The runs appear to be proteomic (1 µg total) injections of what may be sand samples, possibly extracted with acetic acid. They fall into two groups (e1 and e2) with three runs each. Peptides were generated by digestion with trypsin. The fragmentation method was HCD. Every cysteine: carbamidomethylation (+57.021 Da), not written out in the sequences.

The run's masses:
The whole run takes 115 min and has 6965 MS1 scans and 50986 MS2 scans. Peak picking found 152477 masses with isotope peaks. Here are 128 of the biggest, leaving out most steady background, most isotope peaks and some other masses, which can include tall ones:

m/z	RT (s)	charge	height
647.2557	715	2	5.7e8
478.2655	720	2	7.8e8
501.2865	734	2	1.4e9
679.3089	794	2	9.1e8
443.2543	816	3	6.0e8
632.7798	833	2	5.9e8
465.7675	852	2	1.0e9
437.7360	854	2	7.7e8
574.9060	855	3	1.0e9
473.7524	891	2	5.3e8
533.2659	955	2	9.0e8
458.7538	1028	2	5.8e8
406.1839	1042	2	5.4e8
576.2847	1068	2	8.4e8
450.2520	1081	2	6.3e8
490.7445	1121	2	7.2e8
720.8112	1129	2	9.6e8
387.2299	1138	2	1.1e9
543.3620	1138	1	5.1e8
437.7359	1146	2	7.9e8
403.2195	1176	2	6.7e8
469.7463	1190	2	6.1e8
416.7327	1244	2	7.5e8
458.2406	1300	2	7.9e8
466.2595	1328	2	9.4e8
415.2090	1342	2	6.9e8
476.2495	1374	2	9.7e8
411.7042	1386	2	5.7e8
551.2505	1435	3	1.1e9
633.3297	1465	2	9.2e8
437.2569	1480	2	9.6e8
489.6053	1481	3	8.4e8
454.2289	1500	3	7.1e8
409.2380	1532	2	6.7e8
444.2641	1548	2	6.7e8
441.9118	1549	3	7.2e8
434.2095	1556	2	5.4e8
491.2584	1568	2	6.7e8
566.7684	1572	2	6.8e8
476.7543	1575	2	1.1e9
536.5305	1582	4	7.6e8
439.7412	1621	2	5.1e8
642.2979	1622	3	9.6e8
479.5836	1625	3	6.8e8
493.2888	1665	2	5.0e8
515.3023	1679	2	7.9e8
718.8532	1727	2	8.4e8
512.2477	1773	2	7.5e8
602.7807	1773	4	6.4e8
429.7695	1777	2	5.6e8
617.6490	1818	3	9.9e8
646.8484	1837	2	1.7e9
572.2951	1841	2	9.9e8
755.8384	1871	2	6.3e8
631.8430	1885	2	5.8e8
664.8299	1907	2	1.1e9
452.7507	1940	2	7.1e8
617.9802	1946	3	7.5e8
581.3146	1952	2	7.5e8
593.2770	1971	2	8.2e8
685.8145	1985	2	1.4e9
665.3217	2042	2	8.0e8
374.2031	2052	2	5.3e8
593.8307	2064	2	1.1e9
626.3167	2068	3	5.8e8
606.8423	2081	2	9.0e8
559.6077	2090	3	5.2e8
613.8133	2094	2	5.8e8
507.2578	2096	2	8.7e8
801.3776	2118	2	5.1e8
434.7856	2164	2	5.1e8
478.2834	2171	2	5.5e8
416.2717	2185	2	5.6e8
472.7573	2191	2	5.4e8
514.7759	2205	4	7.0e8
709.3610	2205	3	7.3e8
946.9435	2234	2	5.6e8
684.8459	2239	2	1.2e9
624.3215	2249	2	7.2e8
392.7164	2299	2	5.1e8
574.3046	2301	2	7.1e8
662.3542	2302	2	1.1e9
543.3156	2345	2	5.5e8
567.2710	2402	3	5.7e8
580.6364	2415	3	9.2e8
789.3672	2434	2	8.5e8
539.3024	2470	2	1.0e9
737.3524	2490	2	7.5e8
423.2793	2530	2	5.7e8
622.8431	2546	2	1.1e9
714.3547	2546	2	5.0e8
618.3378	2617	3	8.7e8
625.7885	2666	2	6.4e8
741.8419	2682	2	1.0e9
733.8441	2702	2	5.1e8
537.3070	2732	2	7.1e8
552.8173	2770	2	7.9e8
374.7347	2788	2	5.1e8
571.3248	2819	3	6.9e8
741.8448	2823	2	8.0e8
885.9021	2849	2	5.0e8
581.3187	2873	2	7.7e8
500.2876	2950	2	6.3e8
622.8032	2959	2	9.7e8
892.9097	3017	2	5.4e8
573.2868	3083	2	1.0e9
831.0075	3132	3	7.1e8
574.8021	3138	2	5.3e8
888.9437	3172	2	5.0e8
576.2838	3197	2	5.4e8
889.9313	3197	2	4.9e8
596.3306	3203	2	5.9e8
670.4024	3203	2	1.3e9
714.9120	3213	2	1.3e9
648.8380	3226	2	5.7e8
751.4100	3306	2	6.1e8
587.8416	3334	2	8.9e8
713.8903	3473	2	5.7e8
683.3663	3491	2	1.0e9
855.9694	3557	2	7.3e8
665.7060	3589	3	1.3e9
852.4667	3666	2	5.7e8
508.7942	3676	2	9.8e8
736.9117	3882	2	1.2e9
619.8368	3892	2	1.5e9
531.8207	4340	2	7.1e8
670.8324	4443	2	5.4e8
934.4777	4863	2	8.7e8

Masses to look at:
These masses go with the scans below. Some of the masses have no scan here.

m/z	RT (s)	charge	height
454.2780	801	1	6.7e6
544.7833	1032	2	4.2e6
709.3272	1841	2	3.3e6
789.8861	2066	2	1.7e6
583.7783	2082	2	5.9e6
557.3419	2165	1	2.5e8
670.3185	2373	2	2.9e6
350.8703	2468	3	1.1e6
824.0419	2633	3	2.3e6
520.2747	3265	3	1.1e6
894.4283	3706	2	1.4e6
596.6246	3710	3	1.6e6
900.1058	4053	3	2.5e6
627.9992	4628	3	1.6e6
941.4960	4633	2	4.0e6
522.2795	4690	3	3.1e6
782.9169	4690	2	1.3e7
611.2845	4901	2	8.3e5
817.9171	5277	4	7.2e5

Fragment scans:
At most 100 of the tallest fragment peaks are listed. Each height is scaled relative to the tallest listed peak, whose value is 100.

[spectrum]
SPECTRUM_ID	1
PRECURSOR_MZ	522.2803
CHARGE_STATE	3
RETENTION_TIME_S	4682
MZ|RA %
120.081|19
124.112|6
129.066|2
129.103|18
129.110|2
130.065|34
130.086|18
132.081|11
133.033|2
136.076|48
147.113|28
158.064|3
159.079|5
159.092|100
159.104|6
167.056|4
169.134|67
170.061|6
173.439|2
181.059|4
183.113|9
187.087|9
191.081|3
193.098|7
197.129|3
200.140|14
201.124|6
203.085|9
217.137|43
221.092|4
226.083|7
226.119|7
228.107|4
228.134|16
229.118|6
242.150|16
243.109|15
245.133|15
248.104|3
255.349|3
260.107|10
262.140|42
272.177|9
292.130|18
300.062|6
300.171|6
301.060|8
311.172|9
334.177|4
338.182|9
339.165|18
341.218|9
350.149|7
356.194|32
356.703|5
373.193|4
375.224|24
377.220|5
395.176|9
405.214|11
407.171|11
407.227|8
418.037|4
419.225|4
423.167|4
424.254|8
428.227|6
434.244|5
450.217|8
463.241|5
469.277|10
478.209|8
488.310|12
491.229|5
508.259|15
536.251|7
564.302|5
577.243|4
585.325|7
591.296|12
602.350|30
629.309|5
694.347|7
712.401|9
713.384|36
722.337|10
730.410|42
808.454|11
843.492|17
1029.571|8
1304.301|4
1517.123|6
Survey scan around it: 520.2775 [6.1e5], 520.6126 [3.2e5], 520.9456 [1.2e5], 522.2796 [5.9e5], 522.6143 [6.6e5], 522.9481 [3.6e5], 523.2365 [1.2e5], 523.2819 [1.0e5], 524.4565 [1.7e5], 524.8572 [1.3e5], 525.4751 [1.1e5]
Annotation:
- y1, 147.113
- y2, 262.140
- y3, 375.224
- y4, 488.310
- y5, 602.350
- y6, 730.410
- y7, 843.492
- y8, 1029.571
- b2, 245.133
- b4, 373.193
- b5, 536.251
- b6, 722.337
- y1-H2O, 129.103
- y1-NH3, 130.086
- y5-NH3, 585.325
- y6-H2O, 712.401
- y6-NH3, 713.384
- y6-H2O^2+, 356.703
- a2, 217.137
- a5, 508.259
- internal AG, 129.066
- internal GY-CO, 193.098
- internal NL-CO, 200.140
- internal ID-CO, 201.124
- internal MA, 203.085
- internal GY, 221.092
- internal NL, 228.134
- internal ID, 229.118
- internal LQ, 242.150
- internal QN, 243.109
- internal MAG, 260.107
- internal WL-CO, 272.177
- internal AGY, 292.130
- internal WL, 300.171
- internal NLI, 341.218
- internal YW, 350.149
- internal LQN, 356.194
- internal GYW, 407.171
- internal MAGY, 423.167
- internal WLQ, 428.227
- internal LQNL, 469.277
- internal AGYW, 478.209
- internal YWLQ, 591.296
- imm. Y, 136.076
- imm. W, 159.092
Leading candidate: LMAGYWLQNLIDK 99%

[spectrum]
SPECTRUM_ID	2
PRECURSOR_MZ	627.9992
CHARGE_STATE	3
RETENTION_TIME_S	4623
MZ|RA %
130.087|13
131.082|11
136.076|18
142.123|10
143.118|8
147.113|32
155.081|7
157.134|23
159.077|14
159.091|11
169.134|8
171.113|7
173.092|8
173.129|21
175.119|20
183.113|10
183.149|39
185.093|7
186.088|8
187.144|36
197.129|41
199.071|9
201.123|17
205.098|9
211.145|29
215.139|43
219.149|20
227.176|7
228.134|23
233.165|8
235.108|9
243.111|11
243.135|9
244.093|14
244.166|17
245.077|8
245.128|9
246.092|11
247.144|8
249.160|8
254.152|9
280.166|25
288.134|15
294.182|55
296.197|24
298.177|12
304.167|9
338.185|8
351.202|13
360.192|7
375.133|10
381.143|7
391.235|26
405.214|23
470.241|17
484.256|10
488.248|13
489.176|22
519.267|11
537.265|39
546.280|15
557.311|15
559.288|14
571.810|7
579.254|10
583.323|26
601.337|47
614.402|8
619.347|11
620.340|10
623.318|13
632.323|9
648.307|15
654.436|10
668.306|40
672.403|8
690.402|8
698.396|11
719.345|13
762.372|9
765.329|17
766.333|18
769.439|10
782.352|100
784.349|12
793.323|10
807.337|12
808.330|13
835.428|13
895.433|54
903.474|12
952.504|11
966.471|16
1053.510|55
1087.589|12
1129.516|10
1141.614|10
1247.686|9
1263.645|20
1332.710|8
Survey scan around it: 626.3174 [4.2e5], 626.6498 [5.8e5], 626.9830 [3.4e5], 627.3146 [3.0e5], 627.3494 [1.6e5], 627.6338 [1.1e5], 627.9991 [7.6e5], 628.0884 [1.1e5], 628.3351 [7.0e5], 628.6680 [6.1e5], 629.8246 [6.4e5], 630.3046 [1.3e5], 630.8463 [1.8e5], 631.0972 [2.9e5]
Annotation:
- y1, 147.113
- y2, 294.182
- y4, 537.265
- y5, 668.306
- y6, 782.352
- y7, 895.433
- y8, 966.471
- y9, 1053.510
- y11, 1263.645
- y11^2+, 632.323
- b2, 215.139
- b6, 619.347
- y1-NH3, 130.087
- y3-H2O, 405.214
- y6-NH3, 765.329
- y11-H2O^2+, 623.318
- b2-H2O, 197.129
- b3-H2O, 296.197
- b6-H2O, 601.337
- b7-H2O, 698.396
- a2, 187.144
- internal GT-CO, 131.082
- internal GT, 159.077
- internal TV-CO, 173.129
- internal TV-H2O, 183.113
- internal PL-CO, 183.149
- internal TV, 201.123
- internal FG, 205.098
- internal PL, 211.145
- internal VF-CO, 219.149
- internal LN, 228.134
- internal NE, 244.093
- internal NM, 246.092
- internal VF, 247.144
- internal PLS-H2O, 280.166
- internal PLS, 298.177
- internal VFG, 304.167
- internal MNE, 375.133
- internal NMNE, 489.176
Leading candidate: LTVFGTPLSALNMNEFK 99%

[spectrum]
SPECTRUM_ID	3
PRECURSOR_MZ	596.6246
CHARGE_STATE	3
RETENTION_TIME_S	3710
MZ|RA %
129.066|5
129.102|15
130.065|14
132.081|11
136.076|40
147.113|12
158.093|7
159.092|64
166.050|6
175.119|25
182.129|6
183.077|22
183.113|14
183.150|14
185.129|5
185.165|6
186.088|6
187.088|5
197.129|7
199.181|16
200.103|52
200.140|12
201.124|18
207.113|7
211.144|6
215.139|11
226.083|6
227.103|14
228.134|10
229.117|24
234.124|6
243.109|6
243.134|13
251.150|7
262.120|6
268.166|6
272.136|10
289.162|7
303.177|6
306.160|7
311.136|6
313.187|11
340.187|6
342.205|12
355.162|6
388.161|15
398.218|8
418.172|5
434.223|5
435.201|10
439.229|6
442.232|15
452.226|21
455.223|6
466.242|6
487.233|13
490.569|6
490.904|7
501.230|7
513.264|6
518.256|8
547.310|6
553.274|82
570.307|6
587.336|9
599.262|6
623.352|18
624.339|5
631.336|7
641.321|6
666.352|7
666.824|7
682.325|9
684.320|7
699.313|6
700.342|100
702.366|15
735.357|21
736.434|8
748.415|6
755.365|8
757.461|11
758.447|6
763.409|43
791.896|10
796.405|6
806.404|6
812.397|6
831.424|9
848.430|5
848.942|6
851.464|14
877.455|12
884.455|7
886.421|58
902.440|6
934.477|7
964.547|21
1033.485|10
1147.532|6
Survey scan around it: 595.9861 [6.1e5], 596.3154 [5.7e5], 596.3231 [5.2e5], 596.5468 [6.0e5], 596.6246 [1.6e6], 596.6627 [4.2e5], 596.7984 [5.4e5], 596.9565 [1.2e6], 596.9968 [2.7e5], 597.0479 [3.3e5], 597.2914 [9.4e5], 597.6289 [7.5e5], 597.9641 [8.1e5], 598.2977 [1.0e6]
Annotation:
- y1, 175.119
- y2, 289.162
- y3, 452.226
- y4, 553.274
- y5, 700.342
- y6, 886.421
- y7, 1033.485
- y8, 1147.532
- b2, 200.103
- b3, 313.187
- b4, 442.232
- b5, 513.264
- b6, 641.321
- b7, 755.365
- b8, 902.440
- y1-NH3, 158.093
- y2-NH3, 272.136
- y3-NH3, 435.201
- y5-H2O, 682.325
- b2-NH3, 183.077
- internal IE-CO, 215.139
- internal NF-CO, 234.124
- internal QN, 243.109
- internal IE, 243.134
- internal NF, 262.120
- imm. Y, 136.076
- imm. W, 159.092
Leading candidate: AQIEAQNFWFTYNR 99%

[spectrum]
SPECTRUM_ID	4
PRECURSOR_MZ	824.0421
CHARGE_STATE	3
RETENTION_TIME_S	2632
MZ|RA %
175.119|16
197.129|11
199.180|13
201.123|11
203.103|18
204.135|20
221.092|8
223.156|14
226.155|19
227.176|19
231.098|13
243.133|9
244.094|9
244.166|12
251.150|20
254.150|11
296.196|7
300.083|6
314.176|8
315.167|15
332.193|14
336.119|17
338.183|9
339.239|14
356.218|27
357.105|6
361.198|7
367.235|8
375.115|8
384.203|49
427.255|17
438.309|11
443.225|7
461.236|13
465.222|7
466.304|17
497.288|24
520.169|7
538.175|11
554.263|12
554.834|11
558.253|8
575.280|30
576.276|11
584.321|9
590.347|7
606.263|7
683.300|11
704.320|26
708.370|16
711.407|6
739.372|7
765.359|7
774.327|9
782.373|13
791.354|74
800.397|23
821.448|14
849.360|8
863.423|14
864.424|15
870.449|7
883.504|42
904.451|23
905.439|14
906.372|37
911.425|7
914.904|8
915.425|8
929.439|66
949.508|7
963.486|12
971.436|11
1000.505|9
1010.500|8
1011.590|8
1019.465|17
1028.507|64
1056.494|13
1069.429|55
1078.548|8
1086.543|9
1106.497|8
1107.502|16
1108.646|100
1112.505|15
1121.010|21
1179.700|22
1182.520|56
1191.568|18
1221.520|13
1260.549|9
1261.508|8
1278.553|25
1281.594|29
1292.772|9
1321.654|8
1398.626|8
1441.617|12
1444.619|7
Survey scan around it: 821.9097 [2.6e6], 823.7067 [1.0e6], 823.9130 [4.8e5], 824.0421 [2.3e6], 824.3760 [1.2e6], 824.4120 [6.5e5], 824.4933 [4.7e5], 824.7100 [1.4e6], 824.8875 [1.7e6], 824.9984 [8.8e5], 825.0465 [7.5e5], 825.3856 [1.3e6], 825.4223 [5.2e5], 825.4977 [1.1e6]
Annotation:
- y2, 204.135
- y3, 332.193
- y4, 461.236
- y5, 575.280
- y6, 704.320
- y7, 791.354
- y9, 1019.465
- y10, 1106.497
- y11, 1221.520
- y12, 1278.553
- y13, 1441.617
- b3, 384.203
- b4, 497.288
- b5, 584.321
- b7, 800.397
- b8, 929.439
- b8^2+, 465.222
- b9, 1028.507
- b10, 1191.568
- y3-NH3, 315.167
- y4-H2O, 443.225
- y5-NH3, 558.253
- y7-NH3, 774.327
- y12-NH3, 1261.508
- b8-H2O, 911.425
- b9-H2O, 1010.500
- a9, 1000.505
- internal YGD, 336.119
- internal HIS, 338.183
- internal GDSD, 375.115
- y10 13C, 1107.502
Leading candidate: FVHISTDEVYGDSDLSENEQGK as its M+1 isotope 99%

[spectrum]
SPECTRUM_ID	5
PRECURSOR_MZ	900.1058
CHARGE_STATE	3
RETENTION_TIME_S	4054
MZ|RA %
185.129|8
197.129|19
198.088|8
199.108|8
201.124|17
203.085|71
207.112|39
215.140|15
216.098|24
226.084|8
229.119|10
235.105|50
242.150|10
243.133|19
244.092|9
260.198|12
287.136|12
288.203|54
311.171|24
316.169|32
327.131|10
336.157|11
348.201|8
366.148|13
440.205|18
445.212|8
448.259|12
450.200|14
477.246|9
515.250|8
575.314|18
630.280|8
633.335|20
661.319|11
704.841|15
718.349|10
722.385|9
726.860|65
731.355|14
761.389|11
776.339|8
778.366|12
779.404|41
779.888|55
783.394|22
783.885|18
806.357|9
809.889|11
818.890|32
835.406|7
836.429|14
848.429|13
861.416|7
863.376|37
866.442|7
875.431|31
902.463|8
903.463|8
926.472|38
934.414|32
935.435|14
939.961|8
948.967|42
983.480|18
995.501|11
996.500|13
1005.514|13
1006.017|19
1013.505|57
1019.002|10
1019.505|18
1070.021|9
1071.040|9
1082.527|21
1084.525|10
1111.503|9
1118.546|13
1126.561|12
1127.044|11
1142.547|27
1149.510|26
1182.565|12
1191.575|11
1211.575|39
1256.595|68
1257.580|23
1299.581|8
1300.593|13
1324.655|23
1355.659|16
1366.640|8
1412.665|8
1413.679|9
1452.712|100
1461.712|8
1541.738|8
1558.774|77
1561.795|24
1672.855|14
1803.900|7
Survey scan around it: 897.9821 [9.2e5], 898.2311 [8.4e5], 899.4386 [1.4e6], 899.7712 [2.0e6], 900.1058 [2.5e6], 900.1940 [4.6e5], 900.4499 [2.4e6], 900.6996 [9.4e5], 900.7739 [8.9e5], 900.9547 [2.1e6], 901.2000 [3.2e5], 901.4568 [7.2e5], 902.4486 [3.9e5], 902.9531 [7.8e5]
Annotation:
- y2, 260.198
- y4, 448.259
- y6, 633.335
- y7, 761.389
- y8, 848.429
- y9, 995.501
- y10, 1082.527
- y11, 1211.575
- y12, 1324.655
- y13, 1461.712
- y13^2+, 731.355
- y14, 1558.774
- y14^2+, 779.888
- y15^2+, 836.429
- y17^2+, 983.480
- y18^2+, 1019.002
- b2, 203.085
- b3, 316.169
- b4, 445.212
- y14-NH3, 1541.738
- y21-NH3^2+, 1182.565
- internal NTA, 287.136
- internal TAY, 336.157
- internal LPH, 348.201
- internal AYM, 366.148
- internal NTAY, 450.200
- internal PHIE, 477.246
- y9 13C, 996.500
- y18^2+ 13C, 1019.505
Leading candidate: MALENTAYMLPHIESFSQGQGMIK as its M+2 isotope 98%

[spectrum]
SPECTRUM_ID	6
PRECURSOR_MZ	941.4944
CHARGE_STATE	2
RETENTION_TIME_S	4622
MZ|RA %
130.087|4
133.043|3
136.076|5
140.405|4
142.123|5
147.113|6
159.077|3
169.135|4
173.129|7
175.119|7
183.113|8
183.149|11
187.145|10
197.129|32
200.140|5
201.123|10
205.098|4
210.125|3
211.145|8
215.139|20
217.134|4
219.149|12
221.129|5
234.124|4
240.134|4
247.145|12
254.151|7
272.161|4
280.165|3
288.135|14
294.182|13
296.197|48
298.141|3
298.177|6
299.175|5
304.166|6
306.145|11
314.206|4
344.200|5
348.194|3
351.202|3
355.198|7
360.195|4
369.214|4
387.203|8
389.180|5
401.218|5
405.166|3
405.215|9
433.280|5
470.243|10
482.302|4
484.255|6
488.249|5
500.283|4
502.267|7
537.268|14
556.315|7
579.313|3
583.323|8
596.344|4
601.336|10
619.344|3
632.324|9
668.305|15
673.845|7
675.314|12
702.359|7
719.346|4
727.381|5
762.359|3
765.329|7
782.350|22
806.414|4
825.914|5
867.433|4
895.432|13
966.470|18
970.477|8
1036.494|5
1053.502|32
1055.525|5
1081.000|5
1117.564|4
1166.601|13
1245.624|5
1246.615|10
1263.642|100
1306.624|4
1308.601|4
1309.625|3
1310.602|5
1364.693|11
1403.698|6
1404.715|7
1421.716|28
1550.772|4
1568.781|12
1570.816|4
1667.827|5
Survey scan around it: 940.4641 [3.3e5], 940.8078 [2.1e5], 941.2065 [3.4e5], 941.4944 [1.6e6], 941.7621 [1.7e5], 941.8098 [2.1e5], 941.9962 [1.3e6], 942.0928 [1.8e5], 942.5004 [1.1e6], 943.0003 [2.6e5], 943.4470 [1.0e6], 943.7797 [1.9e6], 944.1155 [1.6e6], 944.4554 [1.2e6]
Same neutral mass as scan 2, in a different charge state and at about the same time. Shared peaks include that scan's y4, y5, y6, y7, y8, y9, y11 and y11^2+.
Annotation:
- y1, 147.113
- y2, 294.182
- y4, 537.268
- y5, 668.305
- y6, 782.350
- y7, 895.432
- y8, 966.470
- y9, 1053.502
- y10, 1166.601
- y11, 1263.642
- y11^2+, 632.324
- y12, 1364.693
- y13, 1421.716
- y14, 1568.781
- y15, 1667.827
- b2, 215.139
- b3, 314.206
- b6, 619.344
- y1-NH3, 130.087
- y3-H2O, 405.215
- y6-NH3, 765.329
- y11-H2O, 1245.624
- y11-NH3, 1246.615
- y12-H2O^2+, 673.845
- y13-H2O, 1403.698
- y13-H2O^2+, 702.359
- y14-H2O, 1550.772
- y15-NH3^2+, 825.914
- b2-H2O, 197.129
- b3-H2O, 296.197
- b5-H2O, 500.283
- b6-H2O, 601.336
- a2, 187.145
- internal GT, 159.077
- internal TV-CO, 173.129
- internal TV-H2O, 183.113
- internal PL-CO, 183.149
- internal TV, 201.123
- internal FG, 205.098
- internal PL, 211.145
- internal VF-CO, 219.149
- internal VF, 247.145
- internal LSA-H2O, 254.151
- internal LSA, 272.161
- internal PLS-H2O, 280.165
- internal FGT-H2O, 288.135
- internal PLS, 298.177
- internal VFG, 304.166
- internal FGT, 306.145
- internal TVF, 348.194
- internal GTPL, 369.214
- internal PLSALN, 596.344
Leading candidate: LTVFGTPLSALNMNEFK 99%

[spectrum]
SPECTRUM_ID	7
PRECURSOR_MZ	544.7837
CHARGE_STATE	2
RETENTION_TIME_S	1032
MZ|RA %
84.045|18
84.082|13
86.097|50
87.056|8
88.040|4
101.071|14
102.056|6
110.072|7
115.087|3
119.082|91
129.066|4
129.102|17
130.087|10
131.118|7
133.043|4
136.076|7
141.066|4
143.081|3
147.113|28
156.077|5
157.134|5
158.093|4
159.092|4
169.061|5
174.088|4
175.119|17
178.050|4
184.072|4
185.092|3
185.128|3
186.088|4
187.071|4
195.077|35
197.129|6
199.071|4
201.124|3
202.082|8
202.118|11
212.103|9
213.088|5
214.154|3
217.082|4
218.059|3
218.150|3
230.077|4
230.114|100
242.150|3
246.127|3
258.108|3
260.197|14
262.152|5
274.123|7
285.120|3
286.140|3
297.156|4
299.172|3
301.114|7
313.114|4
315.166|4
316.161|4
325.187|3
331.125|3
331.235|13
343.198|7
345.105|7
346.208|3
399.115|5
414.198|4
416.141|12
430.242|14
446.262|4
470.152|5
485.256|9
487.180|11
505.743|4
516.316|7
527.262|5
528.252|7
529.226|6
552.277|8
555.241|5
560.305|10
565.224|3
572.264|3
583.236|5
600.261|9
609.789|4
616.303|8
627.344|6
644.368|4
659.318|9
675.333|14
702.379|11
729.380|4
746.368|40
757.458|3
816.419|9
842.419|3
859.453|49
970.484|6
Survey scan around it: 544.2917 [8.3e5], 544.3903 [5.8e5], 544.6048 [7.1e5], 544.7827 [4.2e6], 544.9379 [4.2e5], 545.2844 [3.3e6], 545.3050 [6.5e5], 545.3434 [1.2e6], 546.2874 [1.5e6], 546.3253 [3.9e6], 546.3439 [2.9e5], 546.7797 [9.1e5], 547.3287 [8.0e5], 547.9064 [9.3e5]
Annotation:
- y1, 147.113
- y2, 260.197
- y3, 331.235
- y4, 446.262
- y5, 560.305
- y6, 675.333
- y7, 746.368
- y8, 859.453
- b2, 230.114
- b3, 343.198
- y1-H2O, 129.102
- y1-NH3, 130.087
- y8-NH3, 842.419
- y9-NH3, 970.484
- y9-H2O^2+, 485.256
- b2-H2O, 212.103
- b2-NH3, 213.088
- b3-H2O, 325.187
- a2, 202.118
- internal ADN, 301.114
- internal DND, 345.105
- internal LADN, 414.198
- internal ADND, 416.141
- imm. Q-NH3, 84.045
- imm. K-NH3, 84.082
- imm. L/I, 86.097
- imm. N, 87.056
- imm. D, 88.040
- imm. Q, 101.071
Leading candidate: TQLADNDAIK 99%

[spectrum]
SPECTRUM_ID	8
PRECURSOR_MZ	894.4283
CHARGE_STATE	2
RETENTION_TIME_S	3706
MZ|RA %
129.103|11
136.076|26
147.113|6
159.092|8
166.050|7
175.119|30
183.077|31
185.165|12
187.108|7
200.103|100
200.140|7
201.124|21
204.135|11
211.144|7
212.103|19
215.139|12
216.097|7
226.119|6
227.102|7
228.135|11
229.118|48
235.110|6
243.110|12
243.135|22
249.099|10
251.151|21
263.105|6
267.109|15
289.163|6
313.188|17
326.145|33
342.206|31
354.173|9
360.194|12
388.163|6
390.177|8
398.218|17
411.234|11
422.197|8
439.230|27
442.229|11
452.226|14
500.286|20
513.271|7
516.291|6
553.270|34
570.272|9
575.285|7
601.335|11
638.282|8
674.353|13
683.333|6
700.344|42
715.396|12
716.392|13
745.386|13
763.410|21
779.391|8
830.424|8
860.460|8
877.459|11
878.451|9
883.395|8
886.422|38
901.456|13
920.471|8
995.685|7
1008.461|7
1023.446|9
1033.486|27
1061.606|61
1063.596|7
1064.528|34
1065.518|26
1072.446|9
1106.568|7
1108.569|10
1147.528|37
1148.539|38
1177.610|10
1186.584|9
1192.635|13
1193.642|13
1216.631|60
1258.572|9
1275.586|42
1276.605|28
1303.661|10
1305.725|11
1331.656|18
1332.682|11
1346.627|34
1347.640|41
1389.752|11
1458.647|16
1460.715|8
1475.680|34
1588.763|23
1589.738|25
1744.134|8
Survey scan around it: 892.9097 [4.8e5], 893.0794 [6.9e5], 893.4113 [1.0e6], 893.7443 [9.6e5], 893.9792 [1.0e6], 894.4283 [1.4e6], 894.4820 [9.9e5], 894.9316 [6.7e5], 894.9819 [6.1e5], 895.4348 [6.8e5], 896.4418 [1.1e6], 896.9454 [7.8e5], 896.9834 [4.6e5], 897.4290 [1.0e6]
The same neutral mass as scan 3, at another charge and at about the same time. Shared peaks include scan 3's y1, y2, y3, y4, y5, y6, y7 and y8.
Annotation:
- y1, 175.119
- y2, 289.163
- y3, 452.226
- y4, 553.270
- y5, 700.344
- y6, 886.422
- y7, 1033.486
- y8, 1147.528
- y9, 1275.586
- y10, 1346.627
- y11, 1475.680
- y12, 1588.763
- b2, 200.103
- b3, 313.188
- b4, 442.229
- b5, 513.271
- y9-NH3, 1258.572
- y11-NH3, 1458.647
- b2-NH3, 183.077
- internal QNF, 390.177
- imm. Y, 136.076
- imm. W, 159.092
- y8 13C, 1148.539
- y10 13C, 1347.640
Leading candidate: AQIEAQNFWFTYNR 99%
Likely co-fragmented peptide: VEILDPELNPISYGAR (2+, m/z 893.48): b2 229.118, b3 342.206, y7 763.410, y8 877.459, y11 1216.631, y12 1331.656

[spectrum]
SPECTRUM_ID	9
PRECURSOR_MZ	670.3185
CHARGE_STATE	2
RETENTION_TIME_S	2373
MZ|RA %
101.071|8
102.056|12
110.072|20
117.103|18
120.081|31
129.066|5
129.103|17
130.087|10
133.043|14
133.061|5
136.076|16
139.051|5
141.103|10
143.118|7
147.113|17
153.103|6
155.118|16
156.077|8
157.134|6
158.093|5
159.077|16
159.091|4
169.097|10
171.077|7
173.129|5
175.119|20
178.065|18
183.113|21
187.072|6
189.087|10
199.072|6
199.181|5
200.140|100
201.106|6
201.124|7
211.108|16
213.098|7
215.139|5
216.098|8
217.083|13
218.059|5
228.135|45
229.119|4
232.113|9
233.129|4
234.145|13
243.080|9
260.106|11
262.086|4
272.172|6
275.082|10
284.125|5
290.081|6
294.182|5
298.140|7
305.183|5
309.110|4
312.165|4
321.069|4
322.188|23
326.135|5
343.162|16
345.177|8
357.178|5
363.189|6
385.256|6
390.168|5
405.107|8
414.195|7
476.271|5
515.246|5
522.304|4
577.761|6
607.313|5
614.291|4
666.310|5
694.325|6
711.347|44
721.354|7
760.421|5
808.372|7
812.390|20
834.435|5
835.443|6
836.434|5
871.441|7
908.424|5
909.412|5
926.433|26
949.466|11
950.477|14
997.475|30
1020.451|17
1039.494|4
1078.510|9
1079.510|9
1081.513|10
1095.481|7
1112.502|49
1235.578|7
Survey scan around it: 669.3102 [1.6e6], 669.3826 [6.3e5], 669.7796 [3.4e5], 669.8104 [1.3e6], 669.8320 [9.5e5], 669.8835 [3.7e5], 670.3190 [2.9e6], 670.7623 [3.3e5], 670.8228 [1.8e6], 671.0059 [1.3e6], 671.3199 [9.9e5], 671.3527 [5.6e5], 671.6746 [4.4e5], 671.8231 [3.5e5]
Annotation:
- y1, 175.119
- y2, 322.188
- y4, 614.291
- y5, 711.347
- y6, 812.390
- y7, 926.433
- y8, 997.475
- y9, 1112.502
- b2, 228.135
- b3, 343.162
- b4, 414.195
- y1-NH3, 158.093
- y5-NH3, 694.325
- y7-H2O, 908.424
- y7-NH3, 909.412
- y9-NH3, 1095.481
- b2-NH3, 211.108
- b3-NH3, 326.135
- a2, 200.140
- internal DA-CO, 159.077
- internal DA, 187.072
- internal LD-CO, 201.124
- internal NT, 216.098
- internal LD, 229.119
- internal PYE, 390.168
- imm. E, 102.056
- imm. F, 120.081
- imm. Y, 136.076
Leading candidate: NLDANTPYEFR 99%
Likely co-fragmented peptide: VCEDLNMLESK (2+, m/z 669.31): y1 147.113, y2 234.145, b2 260.106, y3 363.189, y4 476.271, y5 607.313, y6 721.354, y7 834.435, y8 949.466, y9 1078.510

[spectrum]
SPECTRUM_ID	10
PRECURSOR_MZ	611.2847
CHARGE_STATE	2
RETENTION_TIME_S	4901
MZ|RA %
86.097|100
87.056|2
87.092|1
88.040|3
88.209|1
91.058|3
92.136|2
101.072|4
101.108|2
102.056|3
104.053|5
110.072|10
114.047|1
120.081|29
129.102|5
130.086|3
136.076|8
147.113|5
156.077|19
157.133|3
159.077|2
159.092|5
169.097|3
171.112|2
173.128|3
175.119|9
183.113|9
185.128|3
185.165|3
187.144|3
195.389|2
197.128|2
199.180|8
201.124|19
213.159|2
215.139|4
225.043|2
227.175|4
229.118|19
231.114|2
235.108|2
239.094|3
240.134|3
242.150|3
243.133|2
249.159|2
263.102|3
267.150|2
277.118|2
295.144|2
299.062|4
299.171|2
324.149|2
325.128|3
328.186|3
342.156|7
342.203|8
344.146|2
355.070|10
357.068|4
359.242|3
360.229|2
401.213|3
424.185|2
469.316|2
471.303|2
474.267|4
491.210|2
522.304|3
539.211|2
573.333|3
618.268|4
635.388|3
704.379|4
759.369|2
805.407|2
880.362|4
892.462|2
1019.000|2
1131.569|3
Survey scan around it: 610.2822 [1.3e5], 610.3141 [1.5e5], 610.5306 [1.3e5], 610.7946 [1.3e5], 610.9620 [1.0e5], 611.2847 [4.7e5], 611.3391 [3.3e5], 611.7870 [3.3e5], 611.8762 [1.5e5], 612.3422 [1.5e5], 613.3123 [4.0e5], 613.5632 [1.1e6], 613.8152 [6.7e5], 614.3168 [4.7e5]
Annotation:
- y1, 156.077
- y2, 342.156
- y4, 618.268
- y6, 880.362
- b2, 229.118
- b3, 342.203
- a2, 201.124
- internal DF-CO, 235.108
- internal DF, 263.102
- internal FF-CO, 267.150
- internal FE, 277.118
- internal FF, 295.144
- internal DLD, 344.146
- internal FFE, 424.185
- internal DLDF, 491.210
- internal DFFE, 539.211
- imm. L/I, 86.097
- imm. D, 88.040
- imm. E, 102.056
- imm. H, 110.072
- imm. F, 120.081
- imm. W, 159.092
Leading candidate: LDLDFFEWH 95%

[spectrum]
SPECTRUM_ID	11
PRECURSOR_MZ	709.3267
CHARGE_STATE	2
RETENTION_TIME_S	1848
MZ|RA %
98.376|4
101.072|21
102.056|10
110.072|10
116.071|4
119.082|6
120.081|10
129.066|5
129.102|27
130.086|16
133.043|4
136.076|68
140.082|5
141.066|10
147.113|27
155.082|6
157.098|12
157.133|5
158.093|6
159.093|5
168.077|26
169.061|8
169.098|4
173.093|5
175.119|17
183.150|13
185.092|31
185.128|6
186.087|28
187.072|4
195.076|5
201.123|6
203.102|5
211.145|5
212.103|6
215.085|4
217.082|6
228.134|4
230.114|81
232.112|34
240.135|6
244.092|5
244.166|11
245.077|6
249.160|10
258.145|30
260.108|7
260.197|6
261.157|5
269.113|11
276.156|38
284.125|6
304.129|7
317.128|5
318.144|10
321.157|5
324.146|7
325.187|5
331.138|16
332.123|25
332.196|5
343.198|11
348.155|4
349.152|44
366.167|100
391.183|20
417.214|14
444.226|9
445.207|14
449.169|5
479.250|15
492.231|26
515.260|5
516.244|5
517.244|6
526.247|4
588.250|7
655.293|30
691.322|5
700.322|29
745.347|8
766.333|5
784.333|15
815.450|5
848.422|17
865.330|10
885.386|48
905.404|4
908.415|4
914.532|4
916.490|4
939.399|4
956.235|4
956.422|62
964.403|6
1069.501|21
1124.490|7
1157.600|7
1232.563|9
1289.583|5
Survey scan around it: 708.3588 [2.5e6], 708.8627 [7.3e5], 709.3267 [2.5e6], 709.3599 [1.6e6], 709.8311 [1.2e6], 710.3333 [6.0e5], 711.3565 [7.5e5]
Annotation:
- y1, 147.113
- y2, 276.156
- y3, 391.183
- y4, 492.231
- y5, 655.293
- y6, 784.333
- y7, 885.386
- y8, 956.422
- y9, 1069.501
- y10, 1232.563
- y11, 1289.583
- b2, 186.087
- b3, 349.152
- y1-H2O, 129.102
- y1-NH3, 130.086
- y2-H2O, 258.145
- y6-H2O, 766.333
- y8-NH3, 939.399
- y9-H2O^2+, 526.247
- b2-H2O, 168.077
- b2-NH3, 169.061
- b3-H2O, 331.138
- b3-NH3, 332.123
- b4-H2O, 444.226
- b4-NH3, 445.207
- b5-H2O, 515.260
- b5-NH3, 516.244
- b7-H2O, 745.347
- b8-H2O, 908.415
- b10-H2O, 1124.490
- a1, 101.072
- a2, 158.093
- a3, 321.157
- precursor-H2O^2+, 700.322
- internal AT-H2O, 155.082
- internal LA-CO, 157.133
- internal AT, 173.093
- internal LA, 185.128
- internal TD, 217.082
- internal DE, 245.077
- imm. E, 102.056
- imm. Y, 136.076
Leading candidate: QGYLATEYTDEK 99%

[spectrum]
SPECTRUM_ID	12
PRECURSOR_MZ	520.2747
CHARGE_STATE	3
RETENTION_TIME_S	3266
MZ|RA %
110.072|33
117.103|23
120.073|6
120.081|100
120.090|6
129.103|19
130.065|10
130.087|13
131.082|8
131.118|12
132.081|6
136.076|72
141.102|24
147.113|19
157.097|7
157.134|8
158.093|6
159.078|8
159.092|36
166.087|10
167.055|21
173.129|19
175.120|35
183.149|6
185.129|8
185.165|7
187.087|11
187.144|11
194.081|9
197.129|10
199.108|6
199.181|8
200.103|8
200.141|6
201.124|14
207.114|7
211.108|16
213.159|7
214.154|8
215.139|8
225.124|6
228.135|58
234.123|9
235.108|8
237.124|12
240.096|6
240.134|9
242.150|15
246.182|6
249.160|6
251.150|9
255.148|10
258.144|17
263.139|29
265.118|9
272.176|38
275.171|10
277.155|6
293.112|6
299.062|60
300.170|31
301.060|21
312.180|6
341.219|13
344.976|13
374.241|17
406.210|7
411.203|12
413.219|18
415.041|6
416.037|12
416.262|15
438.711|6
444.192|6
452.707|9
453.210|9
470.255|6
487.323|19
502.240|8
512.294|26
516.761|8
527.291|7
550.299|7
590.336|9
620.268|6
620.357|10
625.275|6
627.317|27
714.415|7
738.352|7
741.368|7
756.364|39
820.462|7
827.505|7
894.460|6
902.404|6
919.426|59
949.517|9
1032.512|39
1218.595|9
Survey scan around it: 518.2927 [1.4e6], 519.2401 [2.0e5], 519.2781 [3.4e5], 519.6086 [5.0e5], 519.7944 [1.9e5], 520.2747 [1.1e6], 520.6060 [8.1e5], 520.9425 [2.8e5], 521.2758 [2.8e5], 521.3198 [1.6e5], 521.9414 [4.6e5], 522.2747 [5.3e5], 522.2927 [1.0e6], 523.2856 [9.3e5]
Annotation:
- y1, 175.120
- y2, 312.180
- y3, 413.219
- y3^2+, 207.114
- y4, 512.294
- y5, 627.317
- y6, 756.364
- y7, 919.426
- y8, 1032.512
- y8^2+, 516.761
- y9, 1218.595
- b2, 228.135
- b3, 341.219
- b4, 527.291
- y1-NH3, 158.093
- y6-H2O, 738.352
- y7-NH3, 902.404
- b2-NH3, 211.108
- a2, 200.141
- internal DVTH, 453.210
- imm. H, 110.072
- imm. Y, 136.076
- imm. W, 159.092
Leading candidate: VQIWLYEDVTHR 99%

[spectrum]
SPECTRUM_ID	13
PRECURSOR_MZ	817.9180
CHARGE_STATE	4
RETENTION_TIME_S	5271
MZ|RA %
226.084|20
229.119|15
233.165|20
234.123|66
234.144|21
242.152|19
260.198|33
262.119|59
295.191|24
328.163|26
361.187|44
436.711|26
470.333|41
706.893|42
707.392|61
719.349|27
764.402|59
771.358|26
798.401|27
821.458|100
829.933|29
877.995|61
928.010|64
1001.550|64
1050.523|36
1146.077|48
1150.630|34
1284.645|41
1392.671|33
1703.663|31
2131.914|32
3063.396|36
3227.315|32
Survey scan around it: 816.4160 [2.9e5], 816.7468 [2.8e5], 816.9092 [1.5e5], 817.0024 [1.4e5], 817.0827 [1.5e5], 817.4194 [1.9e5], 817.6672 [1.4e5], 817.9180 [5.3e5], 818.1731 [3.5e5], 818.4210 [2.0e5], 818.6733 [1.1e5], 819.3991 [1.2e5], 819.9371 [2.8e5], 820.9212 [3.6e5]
Annotation:
- y2, 260.198
- y4, 470.333
- y12^2+, 706.893
- y13^2+, 764.402
- y16^2+, 928.010
- y17^2+, 1001.550
- y19^2+, 1146.077
- b2, 262.119
- b3, 361.187
- a2, 234.123
- internal VNN, 328.163
- y12^2+ 13C, 707.392
Leading candidate: NFVNNLFQCEFTLLDGEIRDDKEPLIK as its M+1 isotope 85%

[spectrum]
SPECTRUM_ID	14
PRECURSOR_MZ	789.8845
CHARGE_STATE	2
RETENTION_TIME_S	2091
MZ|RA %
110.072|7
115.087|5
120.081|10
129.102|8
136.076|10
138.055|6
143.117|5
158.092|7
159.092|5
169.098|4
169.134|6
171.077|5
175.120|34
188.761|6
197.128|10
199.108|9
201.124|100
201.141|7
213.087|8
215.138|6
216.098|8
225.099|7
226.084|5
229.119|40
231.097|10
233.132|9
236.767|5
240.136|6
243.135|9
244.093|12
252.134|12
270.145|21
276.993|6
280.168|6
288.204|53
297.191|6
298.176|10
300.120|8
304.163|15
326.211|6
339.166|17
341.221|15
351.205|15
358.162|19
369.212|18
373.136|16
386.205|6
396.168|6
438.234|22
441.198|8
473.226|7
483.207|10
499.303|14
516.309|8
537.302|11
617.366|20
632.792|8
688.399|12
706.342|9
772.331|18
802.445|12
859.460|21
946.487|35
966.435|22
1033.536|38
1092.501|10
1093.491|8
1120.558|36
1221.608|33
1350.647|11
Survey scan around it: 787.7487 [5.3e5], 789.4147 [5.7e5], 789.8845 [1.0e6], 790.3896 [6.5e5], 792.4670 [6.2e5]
Annotation:
- y1, 175.120
- y2, 304.163
- y5, 617.366
- y6, 688.399
- y7, 802.445
- y8, 859.460
- y9, 946.487
- y10, 1033.536
- y11, 1120.558
- y12, 1221.608
- y13, 1350.647
- b2, 229.119
- b3, 358.162
- y1-NH3, 158.092
- b4-H2O, 441.198
- a2, 201.124
- internal ET-H2O, 213.087
- internal LE-CO, 215.138
- internal ET, 231.097
- internal LE, 243.135
- internal NASL, 386.205
Leading candidate: DLETSSSGNASLIER 99%

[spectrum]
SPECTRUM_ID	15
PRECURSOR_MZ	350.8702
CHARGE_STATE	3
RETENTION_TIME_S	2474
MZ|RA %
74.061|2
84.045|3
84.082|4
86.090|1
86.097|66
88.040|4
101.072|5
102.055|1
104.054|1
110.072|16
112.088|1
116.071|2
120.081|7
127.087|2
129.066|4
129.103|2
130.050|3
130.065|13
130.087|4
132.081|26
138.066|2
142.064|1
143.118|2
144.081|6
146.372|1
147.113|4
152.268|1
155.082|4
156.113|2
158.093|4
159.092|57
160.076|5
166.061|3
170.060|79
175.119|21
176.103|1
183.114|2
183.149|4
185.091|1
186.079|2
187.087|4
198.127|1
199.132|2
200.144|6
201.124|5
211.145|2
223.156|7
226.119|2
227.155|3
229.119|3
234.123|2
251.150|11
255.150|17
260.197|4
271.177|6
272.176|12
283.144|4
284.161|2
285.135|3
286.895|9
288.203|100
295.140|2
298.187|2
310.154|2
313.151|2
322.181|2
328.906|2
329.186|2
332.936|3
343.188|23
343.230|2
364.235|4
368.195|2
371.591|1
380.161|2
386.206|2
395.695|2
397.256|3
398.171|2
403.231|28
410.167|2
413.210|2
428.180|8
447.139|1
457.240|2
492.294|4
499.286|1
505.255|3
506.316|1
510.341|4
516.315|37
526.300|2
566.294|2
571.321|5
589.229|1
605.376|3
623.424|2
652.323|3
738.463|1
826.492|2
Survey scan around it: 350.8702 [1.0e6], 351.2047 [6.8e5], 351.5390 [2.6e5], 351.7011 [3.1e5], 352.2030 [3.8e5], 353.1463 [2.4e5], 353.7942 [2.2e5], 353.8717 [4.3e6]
Annotation:
- y1, 147.113
- y1^2+, 74.061
- y2, 260.197
- y3, 397.256
- y3^2+, 199.132
- y4, 510.341
- y5, 623.424
- b2, 155.082
- b3, 226.119
- b4, 313.151
- b5, 428.180
- y1-H2O, 129.103
- y1-NH3, 130.087
- b4-H2O, 295.140
- b5-H2O, 410.167
- a2, 127.087
- imm. K-NH3, 84.082
- imm. L/I, 86.097
- imm. D, 88.040
- imm. H, 110.072
Leading candidate: PGASDIIHIK 95%

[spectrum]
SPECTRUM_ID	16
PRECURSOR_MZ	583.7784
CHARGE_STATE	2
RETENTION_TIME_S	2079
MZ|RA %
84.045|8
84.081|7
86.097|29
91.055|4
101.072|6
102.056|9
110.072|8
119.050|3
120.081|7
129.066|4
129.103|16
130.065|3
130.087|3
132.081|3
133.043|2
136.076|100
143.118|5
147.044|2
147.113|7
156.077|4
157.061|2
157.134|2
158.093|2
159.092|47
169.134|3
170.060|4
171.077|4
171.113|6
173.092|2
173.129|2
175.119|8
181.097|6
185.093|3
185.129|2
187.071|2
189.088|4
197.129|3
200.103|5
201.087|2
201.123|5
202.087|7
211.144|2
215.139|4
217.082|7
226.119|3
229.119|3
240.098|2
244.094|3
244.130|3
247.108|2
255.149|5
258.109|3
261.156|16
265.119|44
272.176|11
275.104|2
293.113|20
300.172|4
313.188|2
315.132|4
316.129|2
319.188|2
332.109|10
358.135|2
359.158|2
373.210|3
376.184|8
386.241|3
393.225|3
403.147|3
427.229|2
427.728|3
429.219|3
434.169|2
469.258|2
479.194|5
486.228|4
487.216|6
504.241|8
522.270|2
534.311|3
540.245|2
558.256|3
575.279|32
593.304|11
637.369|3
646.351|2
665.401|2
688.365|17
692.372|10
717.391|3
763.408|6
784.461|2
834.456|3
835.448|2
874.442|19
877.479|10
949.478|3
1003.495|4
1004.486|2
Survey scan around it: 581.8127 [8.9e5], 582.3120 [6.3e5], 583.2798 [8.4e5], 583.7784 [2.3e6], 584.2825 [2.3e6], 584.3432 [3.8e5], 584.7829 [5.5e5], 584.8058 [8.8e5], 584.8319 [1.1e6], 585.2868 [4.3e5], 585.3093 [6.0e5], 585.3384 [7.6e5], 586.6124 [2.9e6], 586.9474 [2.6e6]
Annotation:
- y1, 147.113
- y2, 261.156
- y3, 376.184
- y4, 504.241
- y5, 575.279
- y6, 688.365
- y7, 874.442
- y8, 1003.495
- b2, 293.113
- b3, 479.194
- y1-H2O, 129.103
- y1-NH3, 130.087
- y2-NH3, 244.130
- y3-NH3, 359.158
- y4-H2O, 486.228
- y4-NH3, 487.216
- y5-NH3, 558.256
- b2-H2O, 275.104
- a2, 265.119
- internal LA-CO, 157.134
- internal LA, 185.129
- internal AQ, 200.103
- internal QD, 244.094
- internal WL-CO, 272.176
- internal WL, 300.172
- internal LAQ, 313.188
- internal AQD, 315.132
- internal EW, 316.129
- internal QDN, 358.135
- imm. E-H2O, 84.045
- imm. K-NH3, 84.081
- imm. L/I, 86.097
- imm. Q, 101.072
- imm. E, 102.056
- imm. Y, 136.076
- imm. W, 159.092
Leading candidate: YEWLAQDNK 99%

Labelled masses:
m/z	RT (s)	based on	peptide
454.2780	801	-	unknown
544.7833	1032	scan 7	TQLADNDAIK
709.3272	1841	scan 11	QGYLATEYTDEK
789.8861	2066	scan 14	DLETSSSGNASLIER
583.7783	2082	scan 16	YEWLAQDNK
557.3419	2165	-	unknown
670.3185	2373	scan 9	NLDANTPYEFR
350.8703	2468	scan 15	PGASDIIHIK
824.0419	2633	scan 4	FVHISTDEVYGDSDLSENEQGK as its M+1 isotope
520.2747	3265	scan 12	VQIWLYEDVTHR
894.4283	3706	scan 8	AQIEAQNFWFTYNR
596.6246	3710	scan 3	AQIEAQNFWFTYNR
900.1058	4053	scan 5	MALENTAYMLPHIESFSQGQGMIK as its M+2 isotope
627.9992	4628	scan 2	LTVFGTPLSALNMNEFK
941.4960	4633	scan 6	LTVFGTPLSALNMNEFK
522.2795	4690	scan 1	LMAGYWLQNLIDK
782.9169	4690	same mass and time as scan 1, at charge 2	LMAGYWLQNLIDK
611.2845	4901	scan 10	LDLDFFEWH
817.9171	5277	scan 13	NFVNNLFQCEFTLLDGEIRDDKEPLIK as its M+1 isotope